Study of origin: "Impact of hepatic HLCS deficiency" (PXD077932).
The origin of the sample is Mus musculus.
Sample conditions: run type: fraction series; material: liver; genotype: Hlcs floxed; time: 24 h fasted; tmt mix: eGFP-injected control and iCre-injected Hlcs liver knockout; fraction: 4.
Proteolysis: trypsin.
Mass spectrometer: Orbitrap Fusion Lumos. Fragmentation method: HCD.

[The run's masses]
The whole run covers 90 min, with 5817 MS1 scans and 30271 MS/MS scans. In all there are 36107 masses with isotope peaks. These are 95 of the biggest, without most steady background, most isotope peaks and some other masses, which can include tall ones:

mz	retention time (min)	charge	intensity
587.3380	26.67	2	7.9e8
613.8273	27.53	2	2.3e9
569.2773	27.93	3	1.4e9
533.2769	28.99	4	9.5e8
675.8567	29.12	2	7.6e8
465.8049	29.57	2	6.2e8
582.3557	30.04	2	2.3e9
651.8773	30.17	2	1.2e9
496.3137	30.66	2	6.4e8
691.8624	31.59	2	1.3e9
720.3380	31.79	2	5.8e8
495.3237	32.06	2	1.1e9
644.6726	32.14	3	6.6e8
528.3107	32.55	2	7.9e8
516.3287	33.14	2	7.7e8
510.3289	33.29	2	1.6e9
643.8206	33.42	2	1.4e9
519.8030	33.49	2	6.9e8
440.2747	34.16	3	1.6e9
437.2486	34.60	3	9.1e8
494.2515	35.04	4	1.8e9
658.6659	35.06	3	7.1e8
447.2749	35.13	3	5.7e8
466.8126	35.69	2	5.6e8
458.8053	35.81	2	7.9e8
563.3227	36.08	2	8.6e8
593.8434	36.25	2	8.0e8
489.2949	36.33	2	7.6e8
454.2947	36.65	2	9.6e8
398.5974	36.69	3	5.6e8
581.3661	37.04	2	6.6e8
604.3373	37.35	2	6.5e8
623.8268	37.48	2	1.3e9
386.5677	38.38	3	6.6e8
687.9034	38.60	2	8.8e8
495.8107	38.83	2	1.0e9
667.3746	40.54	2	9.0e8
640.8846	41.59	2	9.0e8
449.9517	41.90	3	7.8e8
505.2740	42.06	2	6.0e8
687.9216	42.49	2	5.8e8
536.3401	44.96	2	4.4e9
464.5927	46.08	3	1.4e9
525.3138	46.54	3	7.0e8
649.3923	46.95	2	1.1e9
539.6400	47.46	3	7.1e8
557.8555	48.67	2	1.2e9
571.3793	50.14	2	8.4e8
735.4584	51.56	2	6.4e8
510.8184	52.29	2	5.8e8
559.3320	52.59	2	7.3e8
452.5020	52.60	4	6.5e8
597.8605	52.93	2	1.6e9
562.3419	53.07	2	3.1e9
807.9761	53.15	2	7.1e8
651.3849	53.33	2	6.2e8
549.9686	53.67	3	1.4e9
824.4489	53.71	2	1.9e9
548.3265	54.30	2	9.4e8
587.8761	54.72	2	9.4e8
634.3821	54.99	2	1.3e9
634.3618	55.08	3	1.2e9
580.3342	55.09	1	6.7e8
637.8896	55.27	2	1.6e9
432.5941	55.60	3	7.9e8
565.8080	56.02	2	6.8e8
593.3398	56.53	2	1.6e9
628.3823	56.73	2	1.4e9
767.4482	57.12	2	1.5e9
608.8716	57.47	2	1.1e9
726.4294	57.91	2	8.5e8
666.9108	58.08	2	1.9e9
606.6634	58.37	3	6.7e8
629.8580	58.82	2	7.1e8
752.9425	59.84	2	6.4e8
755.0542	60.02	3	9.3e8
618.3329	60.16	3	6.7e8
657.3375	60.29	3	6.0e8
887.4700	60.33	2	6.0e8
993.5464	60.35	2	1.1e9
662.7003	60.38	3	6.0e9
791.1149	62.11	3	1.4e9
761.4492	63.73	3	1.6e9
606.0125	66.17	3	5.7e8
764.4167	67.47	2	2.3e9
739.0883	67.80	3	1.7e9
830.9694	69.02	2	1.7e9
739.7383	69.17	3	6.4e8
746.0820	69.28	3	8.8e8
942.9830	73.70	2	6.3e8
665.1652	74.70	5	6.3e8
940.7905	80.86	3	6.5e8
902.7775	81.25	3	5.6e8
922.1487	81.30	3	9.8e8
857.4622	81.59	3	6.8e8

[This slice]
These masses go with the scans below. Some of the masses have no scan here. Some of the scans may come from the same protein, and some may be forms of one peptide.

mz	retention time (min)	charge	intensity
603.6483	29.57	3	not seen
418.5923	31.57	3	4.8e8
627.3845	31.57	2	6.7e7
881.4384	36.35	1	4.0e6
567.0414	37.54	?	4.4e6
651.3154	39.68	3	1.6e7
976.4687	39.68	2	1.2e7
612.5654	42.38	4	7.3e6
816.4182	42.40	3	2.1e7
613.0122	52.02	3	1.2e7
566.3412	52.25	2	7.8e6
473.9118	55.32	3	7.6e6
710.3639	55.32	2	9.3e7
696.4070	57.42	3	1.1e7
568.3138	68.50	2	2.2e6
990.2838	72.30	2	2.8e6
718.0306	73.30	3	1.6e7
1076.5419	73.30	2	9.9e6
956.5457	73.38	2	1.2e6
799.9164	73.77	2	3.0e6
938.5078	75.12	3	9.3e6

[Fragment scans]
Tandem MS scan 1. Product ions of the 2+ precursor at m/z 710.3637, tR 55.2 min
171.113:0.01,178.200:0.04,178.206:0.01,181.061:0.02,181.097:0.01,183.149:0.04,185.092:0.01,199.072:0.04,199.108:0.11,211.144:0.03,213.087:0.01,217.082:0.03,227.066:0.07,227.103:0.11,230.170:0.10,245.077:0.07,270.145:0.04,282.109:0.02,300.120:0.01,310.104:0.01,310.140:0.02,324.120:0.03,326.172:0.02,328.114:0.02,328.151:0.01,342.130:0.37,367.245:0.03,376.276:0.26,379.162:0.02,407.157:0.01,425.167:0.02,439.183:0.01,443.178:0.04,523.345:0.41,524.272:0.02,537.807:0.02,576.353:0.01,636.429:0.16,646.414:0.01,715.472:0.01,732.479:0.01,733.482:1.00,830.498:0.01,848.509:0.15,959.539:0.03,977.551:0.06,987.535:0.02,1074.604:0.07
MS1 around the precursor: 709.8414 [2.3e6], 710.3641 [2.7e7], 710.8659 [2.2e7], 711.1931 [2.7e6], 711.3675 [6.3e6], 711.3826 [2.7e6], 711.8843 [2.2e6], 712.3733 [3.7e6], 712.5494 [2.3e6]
Best candidate: EDTPEDPLFK[+229.1629] - 99%
From: Dehydrogenase/reductase SDR family member 1 (Dhrs1, Q99L04)
Marked peaks: 171.113 -> internal-TP-CO, 181.097 -> internal-TP-H2O, 183.149 -> internal-PL-CO, 185.092 -> internal-DP-CO, 199.108 -> internal-TP, 211.144 -> internal-PL, 213.087 -> internal-DP, 217.082 -> a2, 227.066 -> b2-H2O, 227.103 -> internal-PE, 230.170 -> tag ion, 245.077 -> b2, 310.140 -> internal-TPE-H2O, 324.120 -> internal-PED-H2O, 326.172 -> internal-DPL, 328.114 -> b3-H2O, 328.151 -> internal-TPE, 342.130 -> internal-PED, 376.276 -> y1, 425.167 -> b4-H2O, 439.183 -> internal-PEDP, 443.178 -> b4, 523.345 -> y2, 537.807 -> y7++, 636.429 -> y3, 715.472 -> y4-H2O, 733.482 -> y4, 830.498 -> y5-H2O, 848.509 -> y5, 959.539 -> y6-H2O, 977.551 -> y6, 1074.604 -> y7

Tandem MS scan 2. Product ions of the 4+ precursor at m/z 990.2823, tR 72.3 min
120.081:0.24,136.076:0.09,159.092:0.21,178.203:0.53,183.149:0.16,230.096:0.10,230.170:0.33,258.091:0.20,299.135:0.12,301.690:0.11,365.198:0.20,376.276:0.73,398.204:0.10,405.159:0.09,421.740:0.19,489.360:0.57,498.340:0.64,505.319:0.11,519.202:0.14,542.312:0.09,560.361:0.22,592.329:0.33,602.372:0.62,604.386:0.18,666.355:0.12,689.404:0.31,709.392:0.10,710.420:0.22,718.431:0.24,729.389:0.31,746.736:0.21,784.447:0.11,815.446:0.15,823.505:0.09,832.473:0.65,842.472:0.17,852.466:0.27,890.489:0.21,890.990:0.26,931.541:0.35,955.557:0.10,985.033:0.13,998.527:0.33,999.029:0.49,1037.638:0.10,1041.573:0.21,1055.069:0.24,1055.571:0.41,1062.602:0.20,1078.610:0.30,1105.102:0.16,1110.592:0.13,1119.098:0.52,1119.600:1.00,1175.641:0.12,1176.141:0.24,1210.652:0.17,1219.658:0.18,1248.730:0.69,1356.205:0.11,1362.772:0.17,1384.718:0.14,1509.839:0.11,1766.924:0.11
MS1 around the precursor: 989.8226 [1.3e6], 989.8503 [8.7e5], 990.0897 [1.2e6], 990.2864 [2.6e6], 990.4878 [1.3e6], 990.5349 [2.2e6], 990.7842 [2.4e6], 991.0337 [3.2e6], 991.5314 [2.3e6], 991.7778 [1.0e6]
Best candidate: [+229.1629]-SFQHLLQTLNRPDSELQLSTGN[+0.9840]GLFVNNDLK[+229.1629] - 95%
From: Alpha-1-antitrypsin 1-1 (Serpina1a, P07758) (or a close relative)
Marked peaks: 120.081 -> F immonium, 230.170 -> tag ion, 365.198 -> b4++, 376.276 -> y1, 421.740 -> b5++, 489.360 -> y2, 542.312 -> b7++, 592.329 -> b3, 604.386 -> y3, 718.431 -> y4, 729.389 -> b4, 784.447 -> b11++, 815.446 -> y5-NH3, 832.473 -> y5, 842.472 -> b5, 852.466 -> y14-H2O++, 890.489 -> b13++, 890.990 -> b13++ iso1, 931.541 -> y6, 955.557 -> b6, 998.527 -> b15++, 999.029 -> b15++ iso1, 1055.069 -> b16++, 1055.571 -> b16++ iso1, 1078.610 -> y7, 1110.592 -> b17-NH3++, 1119.098 -> b17++, 1119.600 -> b17++ iso1, 1175.641 -> b18++, 1176.141 -> b18++ iso1, 1210.652 -> b19-NH3++

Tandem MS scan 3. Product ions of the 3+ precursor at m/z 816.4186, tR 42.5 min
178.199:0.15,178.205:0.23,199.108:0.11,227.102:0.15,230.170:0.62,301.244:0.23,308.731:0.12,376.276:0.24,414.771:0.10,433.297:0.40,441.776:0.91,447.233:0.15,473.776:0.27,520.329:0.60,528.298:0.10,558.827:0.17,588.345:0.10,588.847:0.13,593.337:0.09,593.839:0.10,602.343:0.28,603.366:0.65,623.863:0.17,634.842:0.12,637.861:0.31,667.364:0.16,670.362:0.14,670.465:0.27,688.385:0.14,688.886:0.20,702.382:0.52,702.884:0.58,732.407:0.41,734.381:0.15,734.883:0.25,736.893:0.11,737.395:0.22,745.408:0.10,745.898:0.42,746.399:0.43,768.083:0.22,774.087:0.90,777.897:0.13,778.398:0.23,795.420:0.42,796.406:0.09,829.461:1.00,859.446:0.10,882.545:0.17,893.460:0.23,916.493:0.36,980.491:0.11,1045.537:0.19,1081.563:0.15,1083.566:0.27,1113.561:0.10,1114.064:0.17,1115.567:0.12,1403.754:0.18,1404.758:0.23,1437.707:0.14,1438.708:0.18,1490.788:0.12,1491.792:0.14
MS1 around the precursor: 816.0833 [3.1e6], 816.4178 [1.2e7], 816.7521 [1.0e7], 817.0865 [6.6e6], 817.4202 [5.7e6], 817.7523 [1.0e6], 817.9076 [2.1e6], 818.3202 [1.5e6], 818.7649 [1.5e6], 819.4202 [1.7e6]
Best candidate: [+229.1629]-M[+15.9949]K[+229.1629]PDFSSAESPEM[+15.9949]SGK[+229.1629] - 99%
From: Dehydrogenase/reductase SDR family member 1 (Dhrs1, Q99L04)
Marked peaks: 230.170 -> tag ion, 376.276 -> y1, 433.297 -> y2, 447.233 -> y6++, 473.776 -> b4++, 520.329 -> y3, 603.366 -> y4-CH4SO, 667.364 -> y4, 670.465 -> b2-CH4SO, 732.407 -> y5-CH4SO, 734.381 -> b9++, 734.883 -> b9++ iso1, 777.897 -> b10++, 778.398 -> y5-H2O, 796.406 -> y5, 829.461 -> y6-CH4SO, 882.545 -> b4-CH4SO, 893.460 -> y6, 916.493 -> y7-CH4SO, 980.491 -> y7, 1045.537 -> y8-CH4SO, 1403.754 -> b9-CH4SO, 1404.758 -> b9-CH4SO iso1, 1437.707 -> y12-CH4SO, 1438.708 -> y12-CH4SO iso1, 1490.788 -> b10-CH4SO, 1491.792 -> b10-CH4SO iso1

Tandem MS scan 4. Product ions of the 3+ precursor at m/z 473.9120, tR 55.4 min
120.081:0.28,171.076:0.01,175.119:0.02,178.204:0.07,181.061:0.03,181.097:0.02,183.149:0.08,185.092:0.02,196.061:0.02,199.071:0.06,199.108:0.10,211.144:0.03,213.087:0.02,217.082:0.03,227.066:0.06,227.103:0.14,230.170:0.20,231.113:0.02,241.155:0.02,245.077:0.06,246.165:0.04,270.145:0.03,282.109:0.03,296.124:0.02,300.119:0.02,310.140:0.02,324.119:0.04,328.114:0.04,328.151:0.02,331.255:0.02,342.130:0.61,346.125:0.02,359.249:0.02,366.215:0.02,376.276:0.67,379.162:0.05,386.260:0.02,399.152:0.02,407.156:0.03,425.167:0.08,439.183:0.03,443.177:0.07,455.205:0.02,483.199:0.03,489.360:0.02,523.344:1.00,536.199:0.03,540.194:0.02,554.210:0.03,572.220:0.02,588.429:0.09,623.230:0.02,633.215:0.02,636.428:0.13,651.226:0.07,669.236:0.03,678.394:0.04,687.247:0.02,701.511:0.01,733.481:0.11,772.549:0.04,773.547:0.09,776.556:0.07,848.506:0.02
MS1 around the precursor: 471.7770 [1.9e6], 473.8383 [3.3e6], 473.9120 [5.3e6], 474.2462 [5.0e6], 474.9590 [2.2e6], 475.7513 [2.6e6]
Same neutral mass as scan 1, in a different charge state and at about the same time. Recurring here: that scan's b2, b4, y1, y2, y3, y4 and y5.
Best candidate: EDTPEDPLFK[+229.1629] - 99%
From: Dehydrogenase/reductase SDR family member 1 (Dhrs1, Q99L04)
Marked peaks: 120.081 -> F immonium, 181.097 -> internal-TP-H2O, 183.149 -> internal-PL-CO, 185.092 -> internal-DP-CO, 199.108 -> internal-TP, 211.144 -> internal-PL, 213.087 -> internal-DP, 217.082 -> a2, 227.066 -> b2-H2O, 227.103 -> internal-PE, 230.170 -> tag ion, 245.077 -> b2, 310.140 -> internal-TPE-H2O, 324.119 -> internal-PED-H2O, 328.114 -> b3-H2O, 328.151 -> internal-TPE, 342.130 -> internal-PED, 346.125 -> b3, 359.249 -> y1-NH3, 376.276 -> y1, 425.167 -> b4-H2O, 439.183 -> internal-PEDP, 443.177 -> b4, 523.344 -> y2, 554.210 -> b5-H2O, 572.220 -> b5, 636.428 -> y3, 669.236 -> b6-H2O, 687.247 -> b6, 733.481 -> y4, 848.506 -> y5

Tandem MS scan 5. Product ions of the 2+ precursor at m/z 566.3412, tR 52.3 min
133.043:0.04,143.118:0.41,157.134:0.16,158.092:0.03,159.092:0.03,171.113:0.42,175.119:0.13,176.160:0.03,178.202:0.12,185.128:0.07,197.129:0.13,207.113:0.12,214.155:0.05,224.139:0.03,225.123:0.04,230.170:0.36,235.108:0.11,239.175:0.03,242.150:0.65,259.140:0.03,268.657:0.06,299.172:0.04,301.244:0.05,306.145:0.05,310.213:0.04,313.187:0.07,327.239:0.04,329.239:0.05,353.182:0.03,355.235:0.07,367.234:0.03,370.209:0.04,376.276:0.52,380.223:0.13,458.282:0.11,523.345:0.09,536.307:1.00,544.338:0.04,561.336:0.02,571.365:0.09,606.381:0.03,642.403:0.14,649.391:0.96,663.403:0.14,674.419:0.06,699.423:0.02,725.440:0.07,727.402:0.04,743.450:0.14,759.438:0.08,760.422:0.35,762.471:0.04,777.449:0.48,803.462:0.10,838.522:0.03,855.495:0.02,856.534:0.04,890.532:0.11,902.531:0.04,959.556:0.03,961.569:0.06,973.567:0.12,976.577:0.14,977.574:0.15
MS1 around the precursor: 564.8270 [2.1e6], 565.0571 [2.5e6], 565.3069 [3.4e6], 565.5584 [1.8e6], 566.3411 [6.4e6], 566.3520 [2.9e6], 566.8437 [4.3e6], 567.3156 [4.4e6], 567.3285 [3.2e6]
Best candidate: GIALQLC[+57.0215]K[+229.1629] - 99%
From: Dehydrogenase/reductase SDR family member 1 (Dhrs1, Q99L04)
Marked peaks: 133.043 -> C(cam) immonium, 143.118 -> a2, 157.134 -> internal-IA-CO, 171.113 -> b2, 185.128 -> internal-IA, 214.155 -> a3, 224.139 -> b3-H2O, 230.170 -> tag ion, 242.150 -> b3, 313.187 -> internal-ALQ, 327.239 -> a4, 355.235 -> b4, 376.276 -> y1, 536.307 -> y2, 649.391 -> y3, 759.438 -> y4-H2O, 760.422 -> y4-NH3, 777.449 -> y4, 890.532 -> y5, 961.569 -> y6

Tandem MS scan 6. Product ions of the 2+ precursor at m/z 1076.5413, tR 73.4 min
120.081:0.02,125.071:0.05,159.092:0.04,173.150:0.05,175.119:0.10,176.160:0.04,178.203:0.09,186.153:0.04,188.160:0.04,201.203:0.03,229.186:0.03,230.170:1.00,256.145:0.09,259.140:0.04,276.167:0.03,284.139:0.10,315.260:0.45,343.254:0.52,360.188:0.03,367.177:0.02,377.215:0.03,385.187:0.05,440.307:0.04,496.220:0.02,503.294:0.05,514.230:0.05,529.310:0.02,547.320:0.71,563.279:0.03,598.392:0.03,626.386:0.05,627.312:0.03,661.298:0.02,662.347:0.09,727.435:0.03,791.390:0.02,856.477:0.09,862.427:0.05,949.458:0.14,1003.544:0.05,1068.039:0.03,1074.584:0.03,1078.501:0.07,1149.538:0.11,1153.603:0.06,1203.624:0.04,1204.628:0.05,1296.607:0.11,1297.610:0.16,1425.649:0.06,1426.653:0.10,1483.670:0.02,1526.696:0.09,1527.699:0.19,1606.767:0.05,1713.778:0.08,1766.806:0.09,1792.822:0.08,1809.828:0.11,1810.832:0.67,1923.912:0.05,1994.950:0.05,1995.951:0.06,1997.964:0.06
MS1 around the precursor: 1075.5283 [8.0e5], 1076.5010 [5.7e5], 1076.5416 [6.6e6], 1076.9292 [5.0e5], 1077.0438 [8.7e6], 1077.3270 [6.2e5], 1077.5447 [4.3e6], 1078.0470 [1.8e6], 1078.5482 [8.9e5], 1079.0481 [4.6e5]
Best candidate: [+229.1629]-LPWTEFAESAEDGLTTR - 99%
From: Beta-ureidopropionase (Upb1, Q8VC97)
Marked peaks: 120.081 -> F immonium, 159.092 -> W immonium, 175.119 -> y1, 230.170 -> tag ion, 256.145 -> internal-PW-CO, 259.140 -> y2-NH3, 276.167 -> y2, 284.139 -> internal-PW, 315.260 -> a1, 343.254 -> b1, 360.188 -> y3-NH3, 367.177 -> internal-PWT-H2O, 377.215 -> y3, 385.187 -> internal-PWT, 440.307 -> b2, 514.230 -> internal-PWTE, 529.310 -> y5-H2O, 547.320 -> y5, 598.392 -> a3, 626.386 -> b3, 661.298 -> internal-PWTEF, 662.347 -> y6, 727.435 -> b4, 791.390 -> y7, 856.477 -> b5, 862.427 -> y8, 949.458 -> y9, 1003.544 -> b6, 1074.584 -> b7, 1078.501 -> y10, 1149.538 -> y11, 1203.624 -> b8, 1204.628 -> b8 iso1, 1296.607 -> y12, 1297.610 -> y12 iso1, 1425.649 -> y13, 1426.653 -> y13 iso1, 1526.696 -> y14, 1809.828 -> y16

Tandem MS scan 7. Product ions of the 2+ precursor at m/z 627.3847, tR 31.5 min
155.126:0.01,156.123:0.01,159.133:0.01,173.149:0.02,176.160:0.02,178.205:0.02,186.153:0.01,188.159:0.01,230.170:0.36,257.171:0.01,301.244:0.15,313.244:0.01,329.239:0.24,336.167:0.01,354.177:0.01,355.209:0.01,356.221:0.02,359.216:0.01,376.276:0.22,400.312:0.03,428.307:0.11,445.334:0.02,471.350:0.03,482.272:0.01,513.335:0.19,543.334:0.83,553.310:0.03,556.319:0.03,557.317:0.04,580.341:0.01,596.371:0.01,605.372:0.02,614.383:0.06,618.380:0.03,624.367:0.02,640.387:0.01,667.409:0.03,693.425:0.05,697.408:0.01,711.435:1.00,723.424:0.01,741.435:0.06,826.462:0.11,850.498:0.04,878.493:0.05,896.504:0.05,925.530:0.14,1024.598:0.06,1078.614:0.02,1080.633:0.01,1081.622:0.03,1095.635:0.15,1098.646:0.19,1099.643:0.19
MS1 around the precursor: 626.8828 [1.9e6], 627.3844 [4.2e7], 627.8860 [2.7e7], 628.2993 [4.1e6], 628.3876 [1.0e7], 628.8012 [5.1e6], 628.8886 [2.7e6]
Best candidate: [+229.1629]-VVDPTHK[+229.1629] - 99%
From: Alpha-1-antitrypsin 1-1 (Serpina1a, P07758) (or a close relative)
Marked peaks: 230.170 -> tag ion, 301.244 -> a1, 329.239 -> b1, 336.167 -> internal-PTH, 356.221 -> y4++, 376.276 -> y1, 400.312 -> a2, 428.307 -> b2, 513.335 -> y2, 543.334 -> b3, 596.371 -> y3-H2O, 614.383 -> y3, 618.380 -> precursor-H2O++, 640.387 -> b4, 693.425 -> y4-H2O, 711.435 -> y4, 723.424 -> b5-H2O, 741.435 -> b5, 826.462 -> y5, 850.498 -> a6, 878.493 -> b6, 925.530 -> y6

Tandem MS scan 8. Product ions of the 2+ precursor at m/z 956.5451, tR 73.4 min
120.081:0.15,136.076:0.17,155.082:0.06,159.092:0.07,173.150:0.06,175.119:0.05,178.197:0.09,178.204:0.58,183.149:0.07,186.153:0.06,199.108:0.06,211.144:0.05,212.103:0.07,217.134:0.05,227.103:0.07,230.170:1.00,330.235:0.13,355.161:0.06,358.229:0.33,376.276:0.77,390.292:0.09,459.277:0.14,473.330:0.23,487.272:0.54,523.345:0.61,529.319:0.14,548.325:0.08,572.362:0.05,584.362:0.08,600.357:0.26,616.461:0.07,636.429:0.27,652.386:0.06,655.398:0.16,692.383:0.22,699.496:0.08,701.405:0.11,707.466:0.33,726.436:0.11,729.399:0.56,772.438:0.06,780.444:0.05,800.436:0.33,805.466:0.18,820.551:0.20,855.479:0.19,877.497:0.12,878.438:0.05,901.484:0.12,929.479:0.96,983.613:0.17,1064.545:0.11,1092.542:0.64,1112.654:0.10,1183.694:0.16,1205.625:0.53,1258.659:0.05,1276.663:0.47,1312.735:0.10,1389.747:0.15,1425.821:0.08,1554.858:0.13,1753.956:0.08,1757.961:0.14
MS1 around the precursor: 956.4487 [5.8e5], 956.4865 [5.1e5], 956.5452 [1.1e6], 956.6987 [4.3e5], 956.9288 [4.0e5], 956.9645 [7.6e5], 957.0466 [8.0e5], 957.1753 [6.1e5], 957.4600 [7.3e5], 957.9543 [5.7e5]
Best candidate: [+229.1629]-QELEAEYLAIFK[+229.1629] - 99%
From: Sorting nexin-6 (Snx6, Q6P8X1) (or a close relative)
Marked peaks: 120.081 -> F immonium, 136.076 -> Y immonium, 230.170 -> tag ion, 330.235 -> a1, 358.229 -> b1, 376.276 -> y1, 459.277 -> a2, 487.272 -> b2, 523.345 -> y2, 572.362 -> a3, 600.357 -> b3, 636.429 -> y3, 701.405 -> a4, 707.466 -> y4, 729.399 -> b4, 772.438 -> a5, 800.436 -> b5, 820.551 -> y5, 901.484 -> a6, 929.479 -> b6, 983.613 -> y6, 1064.545 -> a7, 1092.542 -> b7, 1112.654 -> y7, 1183.694 -> y8, 1205.625 -> b8, 1258.659 -> b9-H2O, 1276.663 -> b9, 1312.735 -> y9, 1389.747 -> b10, 1425.821 -> y10, 1554.858 -> y11

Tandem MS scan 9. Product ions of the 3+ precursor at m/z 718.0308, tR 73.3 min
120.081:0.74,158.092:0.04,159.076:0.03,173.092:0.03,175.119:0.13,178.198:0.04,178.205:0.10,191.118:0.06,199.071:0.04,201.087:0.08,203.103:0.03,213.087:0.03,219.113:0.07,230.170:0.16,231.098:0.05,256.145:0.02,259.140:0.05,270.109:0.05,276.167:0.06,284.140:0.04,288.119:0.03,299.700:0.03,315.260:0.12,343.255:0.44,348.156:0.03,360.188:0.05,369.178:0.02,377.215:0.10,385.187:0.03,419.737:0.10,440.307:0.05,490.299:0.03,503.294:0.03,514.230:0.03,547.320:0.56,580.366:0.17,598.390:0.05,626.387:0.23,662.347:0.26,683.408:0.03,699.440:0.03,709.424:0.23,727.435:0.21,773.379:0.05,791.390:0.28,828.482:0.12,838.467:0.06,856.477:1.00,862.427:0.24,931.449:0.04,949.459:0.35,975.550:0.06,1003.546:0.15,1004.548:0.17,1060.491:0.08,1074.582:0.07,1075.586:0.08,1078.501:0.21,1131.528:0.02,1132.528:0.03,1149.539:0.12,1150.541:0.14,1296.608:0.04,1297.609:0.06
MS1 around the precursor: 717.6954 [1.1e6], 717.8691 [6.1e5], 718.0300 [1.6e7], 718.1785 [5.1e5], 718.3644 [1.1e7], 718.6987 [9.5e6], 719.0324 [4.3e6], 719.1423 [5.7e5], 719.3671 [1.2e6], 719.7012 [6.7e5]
Same neutral mass as scan 6, at another charge and at about the same time. The peaks in common include scan 6's y5, y6, y7, y8, y9, y10, y11 and y12.
Best candidate: [+229.1629]-LPWTEFAESAEDGLTTR - 99%
From: Beta-ureidopropionase (Upb1, Q8VC97)
Marked peaks: 120.081 -> F immonium, 158.092 -> y1-NH3, 159.076 -> internal-SA, 173.092 -> internal-AE-CO, 175.119 -> y1, 191.118 -> internal-FA-CO, 201.087 -> internal-AE, 203.103 -> internal-TT, 213.087 -> internal-TE-H2O, 219.113 -> internal-FA, 230.170 -> tag ion, 231.098 -> internal-TE, 256.145 -> internal-PW-CO, 259.140 -> y2-NH3, 270.109 -> internal-AES-H2O, 276.167 -> y2, 284.140 -> internal-PW, 288.119 -> internal-AES, 315.260 -> a1, 343.255 -> b1, 348.156 -> internal-EFA, 360.188 -> y3-NH3, 377.215 -> y3, 385.187 -> internal-PWT, 440.307 -> b2, 490.299 -> y4, 514.230 -> internal-PWTE, 547.320 -> y5, 598.390 -> a3, 626.387 -> b3, 662.347 -> y6, 699.440 -> a4, 709.424 -> b4-H2O, 727.435 -> b4, 773.379 -> y7-H2O, 791.390 -> y7, 828.482 -> a5, 838.467 -> b5-H2O, 856.477 -> b5, 862.427 -> y8, 931.449 -> y9-H2O, 949.459 -> y9, 975.550 -> a6, 1003.546 -> b6, 1004.548 -> b6 iso1, 1060.491 -> y10-H2O, 1074.582 -> b7, 1075.586 -> b7 iso1, 1078.501 -> y10, 1131.528 -> y11-H2O, 1132.528 -> y11-H2O iso1, 1149.539 -> y11, 1150.541 -> y11 iso1, 1296.608 -> y12

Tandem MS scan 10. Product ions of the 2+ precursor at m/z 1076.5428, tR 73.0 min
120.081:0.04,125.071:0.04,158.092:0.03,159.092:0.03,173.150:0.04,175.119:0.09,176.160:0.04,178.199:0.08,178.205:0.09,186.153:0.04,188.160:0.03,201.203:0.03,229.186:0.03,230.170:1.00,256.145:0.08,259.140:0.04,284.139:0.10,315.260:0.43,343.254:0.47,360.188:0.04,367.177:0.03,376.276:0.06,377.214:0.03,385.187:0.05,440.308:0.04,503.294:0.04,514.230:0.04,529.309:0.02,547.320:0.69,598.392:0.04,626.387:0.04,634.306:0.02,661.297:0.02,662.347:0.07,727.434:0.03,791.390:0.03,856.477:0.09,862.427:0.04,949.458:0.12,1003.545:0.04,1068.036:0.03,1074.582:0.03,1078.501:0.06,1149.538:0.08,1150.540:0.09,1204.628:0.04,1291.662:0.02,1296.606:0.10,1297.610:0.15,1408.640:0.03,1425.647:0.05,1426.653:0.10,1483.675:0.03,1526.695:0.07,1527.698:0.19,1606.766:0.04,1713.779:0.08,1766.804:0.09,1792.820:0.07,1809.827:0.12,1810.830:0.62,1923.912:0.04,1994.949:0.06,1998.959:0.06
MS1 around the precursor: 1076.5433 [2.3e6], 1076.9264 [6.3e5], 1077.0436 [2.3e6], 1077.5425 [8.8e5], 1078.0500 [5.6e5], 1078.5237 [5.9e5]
The same neutral mass as scan 9, at another charge and at about the same time. Recurring here: that scan's y5, y6, y7, y8, y9, y10, y11 and y12.
Best candidate: [+229.1629]-LPWTEFAESAEDGLTTR - 99%
From: Beta-ureidopropionase (Upb1, Q8VC97)
Marked peaks: 120.081 -> F immonium, 158.092 -> y1-NH3, 159.092 -> W immonium, 175.119 -> y1, 230.170 -> tag ion, 256.145 -> internal-PW-CO, 259.140 -> y2-NH3, 284.139 -> internal-PW, 315.260 -> a1, 343.254 -> b1, 360.188 -> y3-NH3, 367.177 -> internal-PWT-H2O, 377.214 -> y3, 385.187 -> internal-PWT, 440.308 -> b2, 514.230 -> internal-PWTE, 529.309 -> y5-H2O, 547.320 -> y5, 598.392 -> a3, 626.387 -> b3, 661.297 -> internal-PWTEF, 662.347 -> y6, 727.434 -> b4, 791.390 -> y7, 856.477 -> b5, 862.427 -> y8, 949.458 -> y9, 1003.545 -> b6, 1068.036 -> precursor-NH3++, 1074.582 -> b7, 1078.501 -> y10, 1149.538 -> y11, 1150.540 -> y11 iso1, 1296.606 -> y12, 1297.610 -> y12 iso1, 1425.647 -> y13, 1526.695 -> y14, 1809.827 -> y16

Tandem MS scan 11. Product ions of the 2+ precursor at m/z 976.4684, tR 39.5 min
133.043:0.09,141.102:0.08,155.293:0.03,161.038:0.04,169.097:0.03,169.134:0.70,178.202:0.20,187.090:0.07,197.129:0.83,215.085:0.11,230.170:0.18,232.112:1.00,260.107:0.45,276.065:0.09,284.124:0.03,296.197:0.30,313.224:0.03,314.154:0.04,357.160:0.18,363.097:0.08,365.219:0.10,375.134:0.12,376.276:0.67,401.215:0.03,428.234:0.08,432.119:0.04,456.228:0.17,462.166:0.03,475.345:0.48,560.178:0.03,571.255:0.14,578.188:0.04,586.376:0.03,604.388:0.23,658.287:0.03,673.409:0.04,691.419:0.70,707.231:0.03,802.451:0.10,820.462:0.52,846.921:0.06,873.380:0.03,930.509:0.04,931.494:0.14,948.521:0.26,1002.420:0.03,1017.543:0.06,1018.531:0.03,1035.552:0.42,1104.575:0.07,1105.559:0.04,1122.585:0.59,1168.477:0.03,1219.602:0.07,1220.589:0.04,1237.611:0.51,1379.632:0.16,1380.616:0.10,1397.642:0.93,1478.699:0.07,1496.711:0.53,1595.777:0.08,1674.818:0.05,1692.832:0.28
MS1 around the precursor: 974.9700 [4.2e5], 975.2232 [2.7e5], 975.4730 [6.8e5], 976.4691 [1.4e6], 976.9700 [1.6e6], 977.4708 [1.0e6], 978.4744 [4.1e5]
Best candidate: C[+57.0215]VPVVC[+57.0215]DSSQESEVK[+229.1629] - 99%
From: Dehydrogenase/reductase SDR family member 1 (Dhrs1, Q99L04)
Marked peaks: 133.043 -> a1, 169.134 -> internal-VP-CO, 197.129 -> internal-VP, 230.170 -> tag ion, 232.112 -> a2, 260.107 -> b2, 276.065 -> internal-C[+57.0215]D, 296.197 -> internal-VPV, 357.160 -> b3, 363.097 -> internal-C[+57.0215]DS, 375.134 -> internal-VC[+57.0215]D, 376.276 -> y1, 428.234 -> a4, 456.228 -> b4, 462.166 -> internal-VC[+57.0215]DS, 475.345 -> y2, 571.255 -> internal-PVVC[+57.0215]D, 586.376 -> y3-H2O, 604.388 -> y3, 658.287 -> internal-PVVC[+57.0215]DS, 673.409 -> y4-H2O, 691.419 -> y4, 802.451 -> y5-H2O, 820.462 -> y5, 846.921 -> y13++, 930.509 -> y6-H2O, 931.494 -> y6-NH3, 948.521 -> y6, 1017.543 -> y7-H2O, 1018.531 -> y7-NH3, 1035.552 -> y7, 1104.575 -> y8-H2O, 1105.559 -> y8-NH3, 1122.585 -> y8, 1219.602 -> y9-H2O, 1220.589 -> y9-NH3, 1237.611 -> y9, 1379.632 -> y10-H2O, 1380.616 -> y10-NH3, 1397.642 -> y10, 1478.699 -> y11-H2O, 1496.711 -> y11, 1595.777 -> y12, 1674.818 -> y13-H2O, 1692.832 -> y13

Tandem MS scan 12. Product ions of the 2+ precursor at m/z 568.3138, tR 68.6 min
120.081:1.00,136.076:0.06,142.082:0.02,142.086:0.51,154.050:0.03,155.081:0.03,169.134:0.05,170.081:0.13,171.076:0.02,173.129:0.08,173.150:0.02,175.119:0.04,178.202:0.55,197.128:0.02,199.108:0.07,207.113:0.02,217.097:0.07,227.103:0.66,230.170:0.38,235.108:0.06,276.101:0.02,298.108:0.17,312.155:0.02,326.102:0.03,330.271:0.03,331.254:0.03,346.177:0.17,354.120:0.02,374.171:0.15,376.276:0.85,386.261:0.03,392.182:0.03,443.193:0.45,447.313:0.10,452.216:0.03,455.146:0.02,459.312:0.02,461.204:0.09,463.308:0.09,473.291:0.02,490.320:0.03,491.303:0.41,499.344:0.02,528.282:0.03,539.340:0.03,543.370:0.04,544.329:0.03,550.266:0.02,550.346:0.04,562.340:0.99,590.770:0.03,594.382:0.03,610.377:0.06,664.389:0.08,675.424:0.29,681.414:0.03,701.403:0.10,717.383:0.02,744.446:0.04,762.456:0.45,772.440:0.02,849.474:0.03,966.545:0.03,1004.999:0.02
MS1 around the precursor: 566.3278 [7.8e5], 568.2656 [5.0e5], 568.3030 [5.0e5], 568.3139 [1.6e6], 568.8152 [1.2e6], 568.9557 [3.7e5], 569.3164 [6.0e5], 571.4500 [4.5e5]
Best candidate: no confident match

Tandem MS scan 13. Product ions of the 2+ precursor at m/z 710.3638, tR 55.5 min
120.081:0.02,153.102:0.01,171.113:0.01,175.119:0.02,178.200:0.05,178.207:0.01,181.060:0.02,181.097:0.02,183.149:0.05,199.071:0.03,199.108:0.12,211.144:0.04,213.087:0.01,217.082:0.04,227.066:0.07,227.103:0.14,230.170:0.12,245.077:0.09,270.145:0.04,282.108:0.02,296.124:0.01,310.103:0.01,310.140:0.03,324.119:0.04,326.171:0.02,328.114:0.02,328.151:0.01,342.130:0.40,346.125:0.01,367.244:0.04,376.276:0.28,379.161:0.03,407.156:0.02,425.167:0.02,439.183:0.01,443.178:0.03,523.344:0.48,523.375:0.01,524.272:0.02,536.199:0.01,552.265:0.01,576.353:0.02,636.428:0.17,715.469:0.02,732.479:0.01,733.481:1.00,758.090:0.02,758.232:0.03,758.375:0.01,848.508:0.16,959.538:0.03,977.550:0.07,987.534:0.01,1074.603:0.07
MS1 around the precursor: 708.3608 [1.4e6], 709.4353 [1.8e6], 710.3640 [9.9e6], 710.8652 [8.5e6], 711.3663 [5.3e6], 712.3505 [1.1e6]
The same precursor as scan 1 and at about the same time. The peaks in common include scan 1's b4, y1, y2, y3, y4, y5, y6 and y7.
Best candidate: EDTPEDPLFK[+229.1629] - 99%
From: Dehydrogenase/reductase SDR family member 1 (Dhrs1, Q99L04)
Marked peaks: 120.081 -> F immonium, 171.113 -> internal-TP-CO, 181.097 -> internal-TP-H2O, 183.149 -> internal-PL-CO, 199.108 -> internal-TP, 211.144 -> internal-PL, 213.087 -> internal-DP, 217.082 -> a2, 227.066 -> b2-H2O, 227.103 -> internal-PE, 230.170 -> tag ion, 245.077 -> b2, 310.140 -> internal-TPE-H2O, 324.119 -> internal-PED-H2O, 326.171 -> internal-DPL, 328.114 -> b3-H2O, 328.151 -> internal-TPE, 342.130 -> internal-PED, 346.125 -> b3, 376.276 -> y1, 425.167 -> b4-H2O, 439.183 -> internal-PEDP, 443.178 -> b4, 523.344 -> y2, 552.265 -> internal-PEDPL, 636.428 -> y3, 715.469 -> y4-H2O, 733.481 -> y4, 848.508 -> y5, 959.538 -> y6-H2O, 977.550 -> y6, 1074.603 -> y7

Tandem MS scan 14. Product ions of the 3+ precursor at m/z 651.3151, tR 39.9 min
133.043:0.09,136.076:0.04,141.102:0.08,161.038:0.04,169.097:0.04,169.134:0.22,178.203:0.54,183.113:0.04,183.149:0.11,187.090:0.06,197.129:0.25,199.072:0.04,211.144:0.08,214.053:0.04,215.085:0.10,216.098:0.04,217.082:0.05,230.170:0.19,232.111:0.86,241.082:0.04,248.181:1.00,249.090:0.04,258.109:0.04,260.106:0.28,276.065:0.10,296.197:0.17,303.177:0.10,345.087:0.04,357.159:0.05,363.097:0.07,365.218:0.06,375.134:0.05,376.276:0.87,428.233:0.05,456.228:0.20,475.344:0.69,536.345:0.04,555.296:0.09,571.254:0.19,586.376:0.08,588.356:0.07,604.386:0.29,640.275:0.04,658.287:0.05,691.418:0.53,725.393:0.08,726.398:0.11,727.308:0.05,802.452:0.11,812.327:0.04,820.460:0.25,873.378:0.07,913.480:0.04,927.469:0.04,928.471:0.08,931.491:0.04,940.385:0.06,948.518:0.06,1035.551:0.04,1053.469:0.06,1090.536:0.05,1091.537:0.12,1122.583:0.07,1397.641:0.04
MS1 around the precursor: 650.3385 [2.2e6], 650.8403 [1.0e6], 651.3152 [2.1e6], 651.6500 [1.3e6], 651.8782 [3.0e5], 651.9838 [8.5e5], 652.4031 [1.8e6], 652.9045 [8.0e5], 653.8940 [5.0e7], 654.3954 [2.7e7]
The same neutral mass as scan 11, in a different charge state and at about the same time. Shared peaks include that scan's y2, y3, y4, y5, y6, y7, y8 and y10.
Best candidate: C[+57.0215]VPVVC[+57.0215]DSSQESEVK[+229.1629] - 99%
From: Dehydrogenase/reductase SDR family member 1 (Dhrs1, Q99L04)
Marked peaks: 133.043 -> a1, 169.134 -> internal-VP-CO, 197.129 -> internal-VP, 199.072 -> internal-ES-H2O, 216.098 -> internal-SQ, 217.082 -> internal-ES, 230.170 -> tag ion, 232.111 -> a2, 258.109 -> internal-QE, 260.106 -> b2, 276.065 -> internal-C[+57.0215]D, 296.197 -> internal-VPV, 345.087 -> internal-C[+57.0215]DS-H2O, 357.159 -> b3, 363.097 -> internal-C[+57.0215]DS, 375.134 -> internal-VC[+57.0215]D, 376.276 -> y1, 428.233 -> a4, 456.228 -> b4, 475.344 -> y2, 555.296 -> b5, 571.254 -> internal-PVVC[+57.0215]D, 586.376 -> y3-H2O, 604.386 -> y3, 658.287 -> internal-PVVC[+57.0215]DS, 691.418 -> y4, 802.452 -> y5-H2O, 820.460 -> y5, 931.491 -> y6-NH3, 948.518 -> y6, 1035.551 -> y7, 1122.583 -> y8, 1397.641 -> y10

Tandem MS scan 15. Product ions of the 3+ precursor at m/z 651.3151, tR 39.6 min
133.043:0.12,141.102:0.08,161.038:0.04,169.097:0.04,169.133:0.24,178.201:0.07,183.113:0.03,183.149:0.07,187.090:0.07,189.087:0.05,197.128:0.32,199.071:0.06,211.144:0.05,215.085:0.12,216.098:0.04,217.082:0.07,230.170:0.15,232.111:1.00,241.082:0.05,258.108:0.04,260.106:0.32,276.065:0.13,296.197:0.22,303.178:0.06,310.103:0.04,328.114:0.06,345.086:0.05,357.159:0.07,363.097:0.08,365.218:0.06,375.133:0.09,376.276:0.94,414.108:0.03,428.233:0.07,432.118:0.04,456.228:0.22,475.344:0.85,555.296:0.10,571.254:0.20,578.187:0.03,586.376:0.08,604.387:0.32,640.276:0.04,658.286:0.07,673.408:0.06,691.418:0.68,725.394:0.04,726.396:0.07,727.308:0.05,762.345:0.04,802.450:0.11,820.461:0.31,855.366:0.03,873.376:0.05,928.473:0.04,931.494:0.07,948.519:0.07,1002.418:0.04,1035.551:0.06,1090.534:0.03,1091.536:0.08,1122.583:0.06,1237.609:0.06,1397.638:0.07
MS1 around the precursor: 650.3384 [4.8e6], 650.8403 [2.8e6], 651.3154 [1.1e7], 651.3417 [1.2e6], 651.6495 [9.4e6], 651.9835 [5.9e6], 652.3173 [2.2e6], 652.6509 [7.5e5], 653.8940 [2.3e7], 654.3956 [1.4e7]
Same precursor as scan 14 and at about the same time. The peaks in common include scan 14's y2, y3, y4, y5, y6, y7, y8 and y10.
Best candidate: C[+57.0215]VPVVC[+57.0215]DSSQESEVK[+229.1629] - 99%
From: Dehydrogenase/reductase SDR family member 1 (Dhrs1, Q99L04)
Marked peaks: 133.043 -> a1, 169.133 -> internal-VP-CO, 189.087 -> internal-ES-CO, 197.128 -> internal-VP, 199.071 -> internal-ES-H2O, 216.098 -> internal-SQ, 217.082 -> internal-ES, 230.170 -> tag ion, 232.111 -> a2, 258.108 -> internal-QE, 260.106 -> b2, 276.065 -> internal-C[+57.0215]D, 296.197 -> internal-VPV, 345.086 -> internal-C[+57.0215]DS-H2O, 357.159 -> b3, 363.097 -> internal-C[+57.0215]DS, 375.133 -> internal-VC[+57.0215]D, 376.276 -> y1, 428.233 -> a4, 456.228 -> b4, 475.344 -> y2, 555.296 -> b5, 571.254 -> internal-PVVC[+57.0215]D, 586.376 -> y3-H2O, 604.387 -> y3, 658.286 -> internal-PVVC[+57.0215]DS, 673.408 -> y4-H2O, 691.418 -> y4, 802.450 -> y5-H2O, 820.461 -> y5, 931.494 -> y6-NH3, 948.519 -> y6, 1035.551 -> y7, 1122.583 -> y8, 1237.609 -> y9, 1397.638 -> y10

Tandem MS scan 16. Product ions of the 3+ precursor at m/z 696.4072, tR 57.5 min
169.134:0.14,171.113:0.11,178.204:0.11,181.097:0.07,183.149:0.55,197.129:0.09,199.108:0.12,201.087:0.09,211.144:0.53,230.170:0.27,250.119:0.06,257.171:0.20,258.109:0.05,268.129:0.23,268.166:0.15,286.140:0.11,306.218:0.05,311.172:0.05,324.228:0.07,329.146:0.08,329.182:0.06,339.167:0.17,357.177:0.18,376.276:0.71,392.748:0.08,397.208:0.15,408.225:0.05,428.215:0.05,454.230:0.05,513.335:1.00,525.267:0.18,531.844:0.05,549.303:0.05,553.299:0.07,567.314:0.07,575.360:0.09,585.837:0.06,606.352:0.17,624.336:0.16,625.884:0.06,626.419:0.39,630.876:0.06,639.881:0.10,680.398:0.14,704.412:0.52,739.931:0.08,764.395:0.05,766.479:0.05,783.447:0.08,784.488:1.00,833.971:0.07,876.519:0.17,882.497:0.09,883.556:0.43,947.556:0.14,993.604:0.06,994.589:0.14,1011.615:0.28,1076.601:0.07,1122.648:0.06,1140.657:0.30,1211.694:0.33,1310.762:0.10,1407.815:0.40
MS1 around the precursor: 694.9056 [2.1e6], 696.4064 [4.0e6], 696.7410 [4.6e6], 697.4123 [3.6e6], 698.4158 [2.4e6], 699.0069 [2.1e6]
Best candidate: IPLPTSAPVAEQVSALHK[+229.1629] - 99%
From: Beta-ureidopropionase (Upb1, Q8VC97)
Marked peaks: 169.134 -> internal-PV-CO, 171.113 -> internal-VA, 181.097 -> internal-PT-H2O, 183.149 -> a2, 197.129 -> internal-PV, 199.108 -> internal-PT, 201.087 -> internal-AE, 211.144 -> b2, 230.170 -> tag ion, 257.171 -> y2++, 258.109 -> internal-EQ, 268.129 -> internal-PTS-H2O, 268.166 -> internal-APV, 286.140 -> internal-PTS, 306.218 -> b3-H2O, 324.228 -> b3, 329.146 -> internal-AEQ, 339.167 -> internal-EQV-H2O, 357.177 -> internal-EQV, 376.276 -> y1, 392.748 -> y5++, 397.208 -> internal-PVAE, 428.215 -> internal-VAEQ, 454.230 -> internal-PTSAP, 513.335 -> y2, 525.267 -> internal-PVAEQ, 553.299 -> internal-PTSAPV, 567.314 -> internal-PLPTSA, 606.352 -> y9++, 624.336 -> internal-PVAEQV, 626.419 -> y3, 680.398 -> b7, 704.412 -> y11++, 739.931 -> y12++, 766.479 -> y5-H2O, 783.447 -> y13++, 784.488 -> y5, 833.971 -> y14++, 876.519 -> b9, 882.497 -> y15++, 883.556 -> y6, 947.556 -> b10, 993.604 -> y7-H2O, 994.589 -> y7-NH3, 1011.615 -> y7, 1076.601 -> b11, 1122.648 -> y8-H2O, 1140.657 -> y8, 1211.694 -> y9, 1310.762 -> y10, 1407.815 -> y11

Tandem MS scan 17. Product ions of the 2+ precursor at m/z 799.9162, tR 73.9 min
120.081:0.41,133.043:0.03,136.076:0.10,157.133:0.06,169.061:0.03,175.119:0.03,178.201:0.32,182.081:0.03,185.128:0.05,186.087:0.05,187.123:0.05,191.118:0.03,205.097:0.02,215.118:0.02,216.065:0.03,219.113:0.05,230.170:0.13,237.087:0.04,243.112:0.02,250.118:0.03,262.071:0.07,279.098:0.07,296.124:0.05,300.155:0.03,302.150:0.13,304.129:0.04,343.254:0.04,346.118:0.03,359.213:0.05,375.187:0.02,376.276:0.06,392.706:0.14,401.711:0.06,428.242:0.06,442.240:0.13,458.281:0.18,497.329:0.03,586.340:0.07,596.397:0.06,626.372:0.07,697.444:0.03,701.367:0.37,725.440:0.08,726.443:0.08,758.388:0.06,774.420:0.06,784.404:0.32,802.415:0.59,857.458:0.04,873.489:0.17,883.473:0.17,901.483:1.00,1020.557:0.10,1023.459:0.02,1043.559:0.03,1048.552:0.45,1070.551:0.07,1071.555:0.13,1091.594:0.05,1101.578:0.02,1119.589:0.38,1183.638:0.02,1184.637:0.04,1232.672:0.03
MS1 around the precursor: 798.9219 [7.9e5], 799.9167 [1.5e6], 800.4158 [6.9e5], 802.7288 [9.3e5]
Best candidate: [+229.1629]-LDQDTVFALANY - 99%
From: Alpha-1-antitrypsin 1-1 (Serpina1a, P07758) (or a close relative)
Marked peaks: 120.081 -> F immonium, 136.076 -> Y immonium, 157.133 -> internal-AL-CO, 182.081 -> y1, 185.128 -> internal-AL, 186.087 -> internal-AN, 191.118 -> internal-FA-CO, 219.113 -> internal-FA, 230.170 -> tag ion, 279.098 -> y2-NH3, 296.124 -> y2, 343.254 -> b1, 458.281 -> b2, 586.340 -> b3, 701.367 -> b4, 774.420 -> a5, 784.404 -> b5-H2O, 802.415 -> b5, 873.489 -> a6, 883.473 -> b6-H2O, 901.483 -> b6, 1020.557 -> a7, 1048.552 -> b7, 1091.594 -> a8, 1101.578 -> b8-H2O, 1119.589 -> b8, 1232.672 -> b9

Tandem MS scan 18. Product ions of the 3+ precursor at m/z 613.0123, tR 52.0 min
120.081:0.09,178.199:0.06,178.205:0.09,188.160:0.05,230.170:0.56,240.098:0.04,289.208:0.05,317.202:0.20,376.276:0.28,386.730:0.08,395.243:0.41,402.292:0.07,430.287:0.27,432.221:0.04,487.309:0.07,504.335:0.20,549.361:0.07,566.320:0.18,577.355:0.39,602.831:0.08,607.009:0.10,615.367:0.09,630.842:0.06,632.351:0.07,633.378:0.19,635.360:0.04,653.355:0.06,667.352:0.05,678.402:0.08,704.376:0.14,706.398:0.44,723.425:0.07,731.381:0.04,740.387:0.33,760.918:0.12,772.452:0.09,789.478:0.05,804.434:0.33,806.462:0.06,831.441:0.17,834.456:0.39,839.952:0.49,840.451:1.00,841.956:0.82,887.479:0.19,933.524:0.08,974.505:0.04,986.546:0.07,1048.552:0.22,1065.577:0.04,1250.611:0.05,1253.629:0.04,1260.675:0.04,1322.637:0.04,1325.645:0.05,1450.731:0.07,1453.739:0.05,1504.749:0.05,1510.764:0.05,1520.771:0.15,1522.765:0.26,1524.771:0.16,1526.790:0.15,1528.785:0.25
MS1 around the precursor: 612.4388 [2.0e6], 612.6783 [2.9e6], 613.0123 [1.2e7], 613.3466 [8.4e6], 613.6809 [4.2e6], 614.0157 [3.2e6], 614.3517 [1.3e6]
Best candidate: [+229.1629]-SLFEQVDREQK[+229.1629] - 99%
From: Dehydrogenase/reductase SDR family member 1 (Dhrs1, Q99L04)
Marked peaks: 120.081 -> F immonium, 230.170 -> tag ion, 289.208 -> a1, 317.202 -> b1, 376.276 -> y1, 386.730 -> y4-NH3++, 395.243 -> y4++, 402.292 -> a2, 430.287 -> b2, 487.309 -> y2-NH3, 504.335 -> y2, 549.361 -> a3, 566.320 -> y7++, 577.355 -> b3, 602.831 -> b8++, 607.009 -> precursor-H2O+++, 615.367 -> y3-H2O, 630.842 -> y8++, 633.378 -> y3, 667.352 -> b9++, 678.402 -> a4, 704.376 -> y9++, 706.398 -> b4, 731.381 -> b10++, 760.918 -> y10++, 772.452 -> y4-NH3, 789.478 -> y4, 806.462 -> a5, 834.456 -> b5, 887.479 -> y5-NH3, 933.524 -> b6, 986.546 -> y6-NH3, 1048.552 -> b7, 1260.675 -> y8

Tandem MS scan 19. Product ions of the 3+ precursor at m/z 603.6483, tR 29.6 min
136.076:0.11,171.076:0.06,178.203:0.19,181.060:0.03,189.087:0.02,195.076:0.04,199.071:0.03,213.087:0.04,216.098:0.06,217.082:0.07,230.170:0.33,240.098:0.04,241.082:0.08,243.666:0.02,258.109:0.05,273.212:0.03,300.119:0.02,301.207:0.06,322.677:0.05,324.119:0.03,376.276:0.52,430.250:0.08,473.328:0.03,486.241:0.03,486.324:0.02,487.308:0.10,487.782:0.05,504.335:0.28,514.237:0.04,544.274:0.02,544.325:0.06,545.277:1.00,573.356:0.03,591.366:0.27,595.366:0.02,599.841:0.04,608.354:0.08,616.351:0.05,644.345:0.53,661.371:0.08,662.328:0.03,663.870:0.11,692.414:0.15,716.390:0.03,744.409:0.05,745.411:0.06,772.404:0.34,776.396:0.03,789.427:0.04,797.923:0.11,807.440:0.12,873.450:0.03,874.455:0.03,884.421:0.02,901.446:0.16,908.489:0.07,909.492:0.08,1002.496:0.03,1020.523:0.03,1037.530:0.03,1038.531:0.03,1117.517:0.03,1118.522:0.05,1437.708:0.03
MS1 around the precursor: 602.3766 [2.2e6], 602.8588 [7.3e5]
Best candidate: [+229.1629]-AEDVQETDTSQK[+229.1629] - 99%
From: Alpha-1-antitrypsin 1-1 (Serpina1a, P07758) (or a close relative)
Marked peaks: 171.076 -> internal-TS-H2O, 189.087 -> internal-TS, 199.071 -> internal-TD-H2O, 216.098 -> internal-SQ, 217.082 -> internal-TD, 230.170 -> tag ion, 240.098 -> internal-QE-H2O, 258.109 -> internal-QE, 273.212 -> a1, 301.207 -> b1, 376.276 -> y1, 430.250 -> b2, 486.324 -> y2-H2O, 487.308 -> y2-NH3, 504.335 -> y2, 545.277 -> b3, 573.356 -> y3-H2O, 591.366 -> y3, 616.351 -> a4, 644.345 -> b4, 692.414 -> y4, 744.409 -> a5, 772.404 -> b5, 789.427 -> y5-H2O, 807.440 -> y5, 873.450 -> a6, 874.455 -> a6 iso1, 884.421 -> b6-NH3, 901.446 -> b6, 908.489 -> y6, 909.492 -> y6 iso1, 1002.496 -> b7, 1037.530 -> y7, 1117.517 -> b8

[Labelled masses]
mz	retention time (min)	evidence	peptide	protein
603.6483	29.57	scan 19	[+229.1629]-AEDVQETDTSQK[+229.1629]	Serpina1a (or a close relative)
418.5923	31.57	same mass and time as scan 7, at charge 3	[+229.1629]-VVDPTHK[+229.1629]	Serpina1a (or a close relative)
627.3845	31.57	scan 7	[+229.1629]-VVDPTHK[+229.1629]	Serpina1a (or a close relative)
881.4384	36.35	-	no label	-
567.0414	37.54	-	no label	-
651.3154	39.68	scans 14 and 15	C[+57.0215]VPVVC[+57.0215]DSSQESEVK[+229.1629]	Dhrs1
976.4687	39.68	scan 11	C[+57.0215]VPVVC[+57.0215]DSSQESEVK[+229.1629]	Dhrs1
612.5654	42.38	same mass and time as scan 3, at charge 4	[+229.1629]-M[+15.9949]K[+229.1629]PDFSSAESPEM[+15.9949]SGK[+229.1629]	Dhrs1
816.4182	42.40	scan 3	[+229.1629]-M[+15.9949]K[+229.1629]PDFSSAESPEM[+15.9949]SGK[+229.1629]	Dhrs1
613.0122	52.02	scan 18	[+229.1629]-SLFEQVDREQK[+229.1629]	Dhrs1
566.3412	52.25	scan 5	GIALQLC[+57.0215]K[+229.1629]	Dhrs1
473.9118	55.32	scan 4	EDTPEDPLFK[+229.1629]	Dhrs1
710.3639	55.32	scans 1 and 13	EDTPEDPLFK[+229.1629]	Dhrs1
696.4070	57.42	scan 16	IPLPTSAPVAEQVSALHK[+229.1629]	Upb1
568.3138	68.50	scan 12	no label	-
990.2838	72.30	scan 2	[+229.1629]-SFQHLLQTLNRPDSELQLSTGN[+0.9840]GLFVNNDLK[+229.1629]	Serpina1a (or a close relative)
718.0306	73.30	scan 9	[+229.1629]-LPWTEFAESAEDGLTTR	Upb1
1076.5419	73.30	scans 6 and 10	[+229.1629]-LPWTEFAESAEDGLTTR	Upb1
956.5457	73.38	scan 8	[+229.1629]-QELEAEYLAIFK[+229.1629]	Snx6 (or a close relative)
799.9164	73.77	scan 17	[+229.1629]-LDQDTVFALANY	Serpina1a (or a close relative)
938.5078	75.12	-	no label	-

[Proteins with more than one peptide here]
- Scans 1, 3, 4, 5, 11, 13, 14, 15 and 18: 5 peptides of Dehydrogenase/reductase SDR family member 1 (Dhrs1, Q99L04). These scans cover residues 22-29, 58-83, 208-217 and 219-234 of its 313 residues.
- Scans 2, 7, 17 and 19: 4 peptides of Alpha-1-antitrypsin 1-1 (Serpina1a, P07758). These scans cover residues 24-35, 113-143, 194-205 and 407-413 of its 413 residues. Each could also come from a close relative.
- Scans 6, 9, 10 and 16: 2 peptides of Beta-ureidopropionase (Upb1, Q8VC97). These scans cover residues 81-98 and 133-149 of its 393 residues.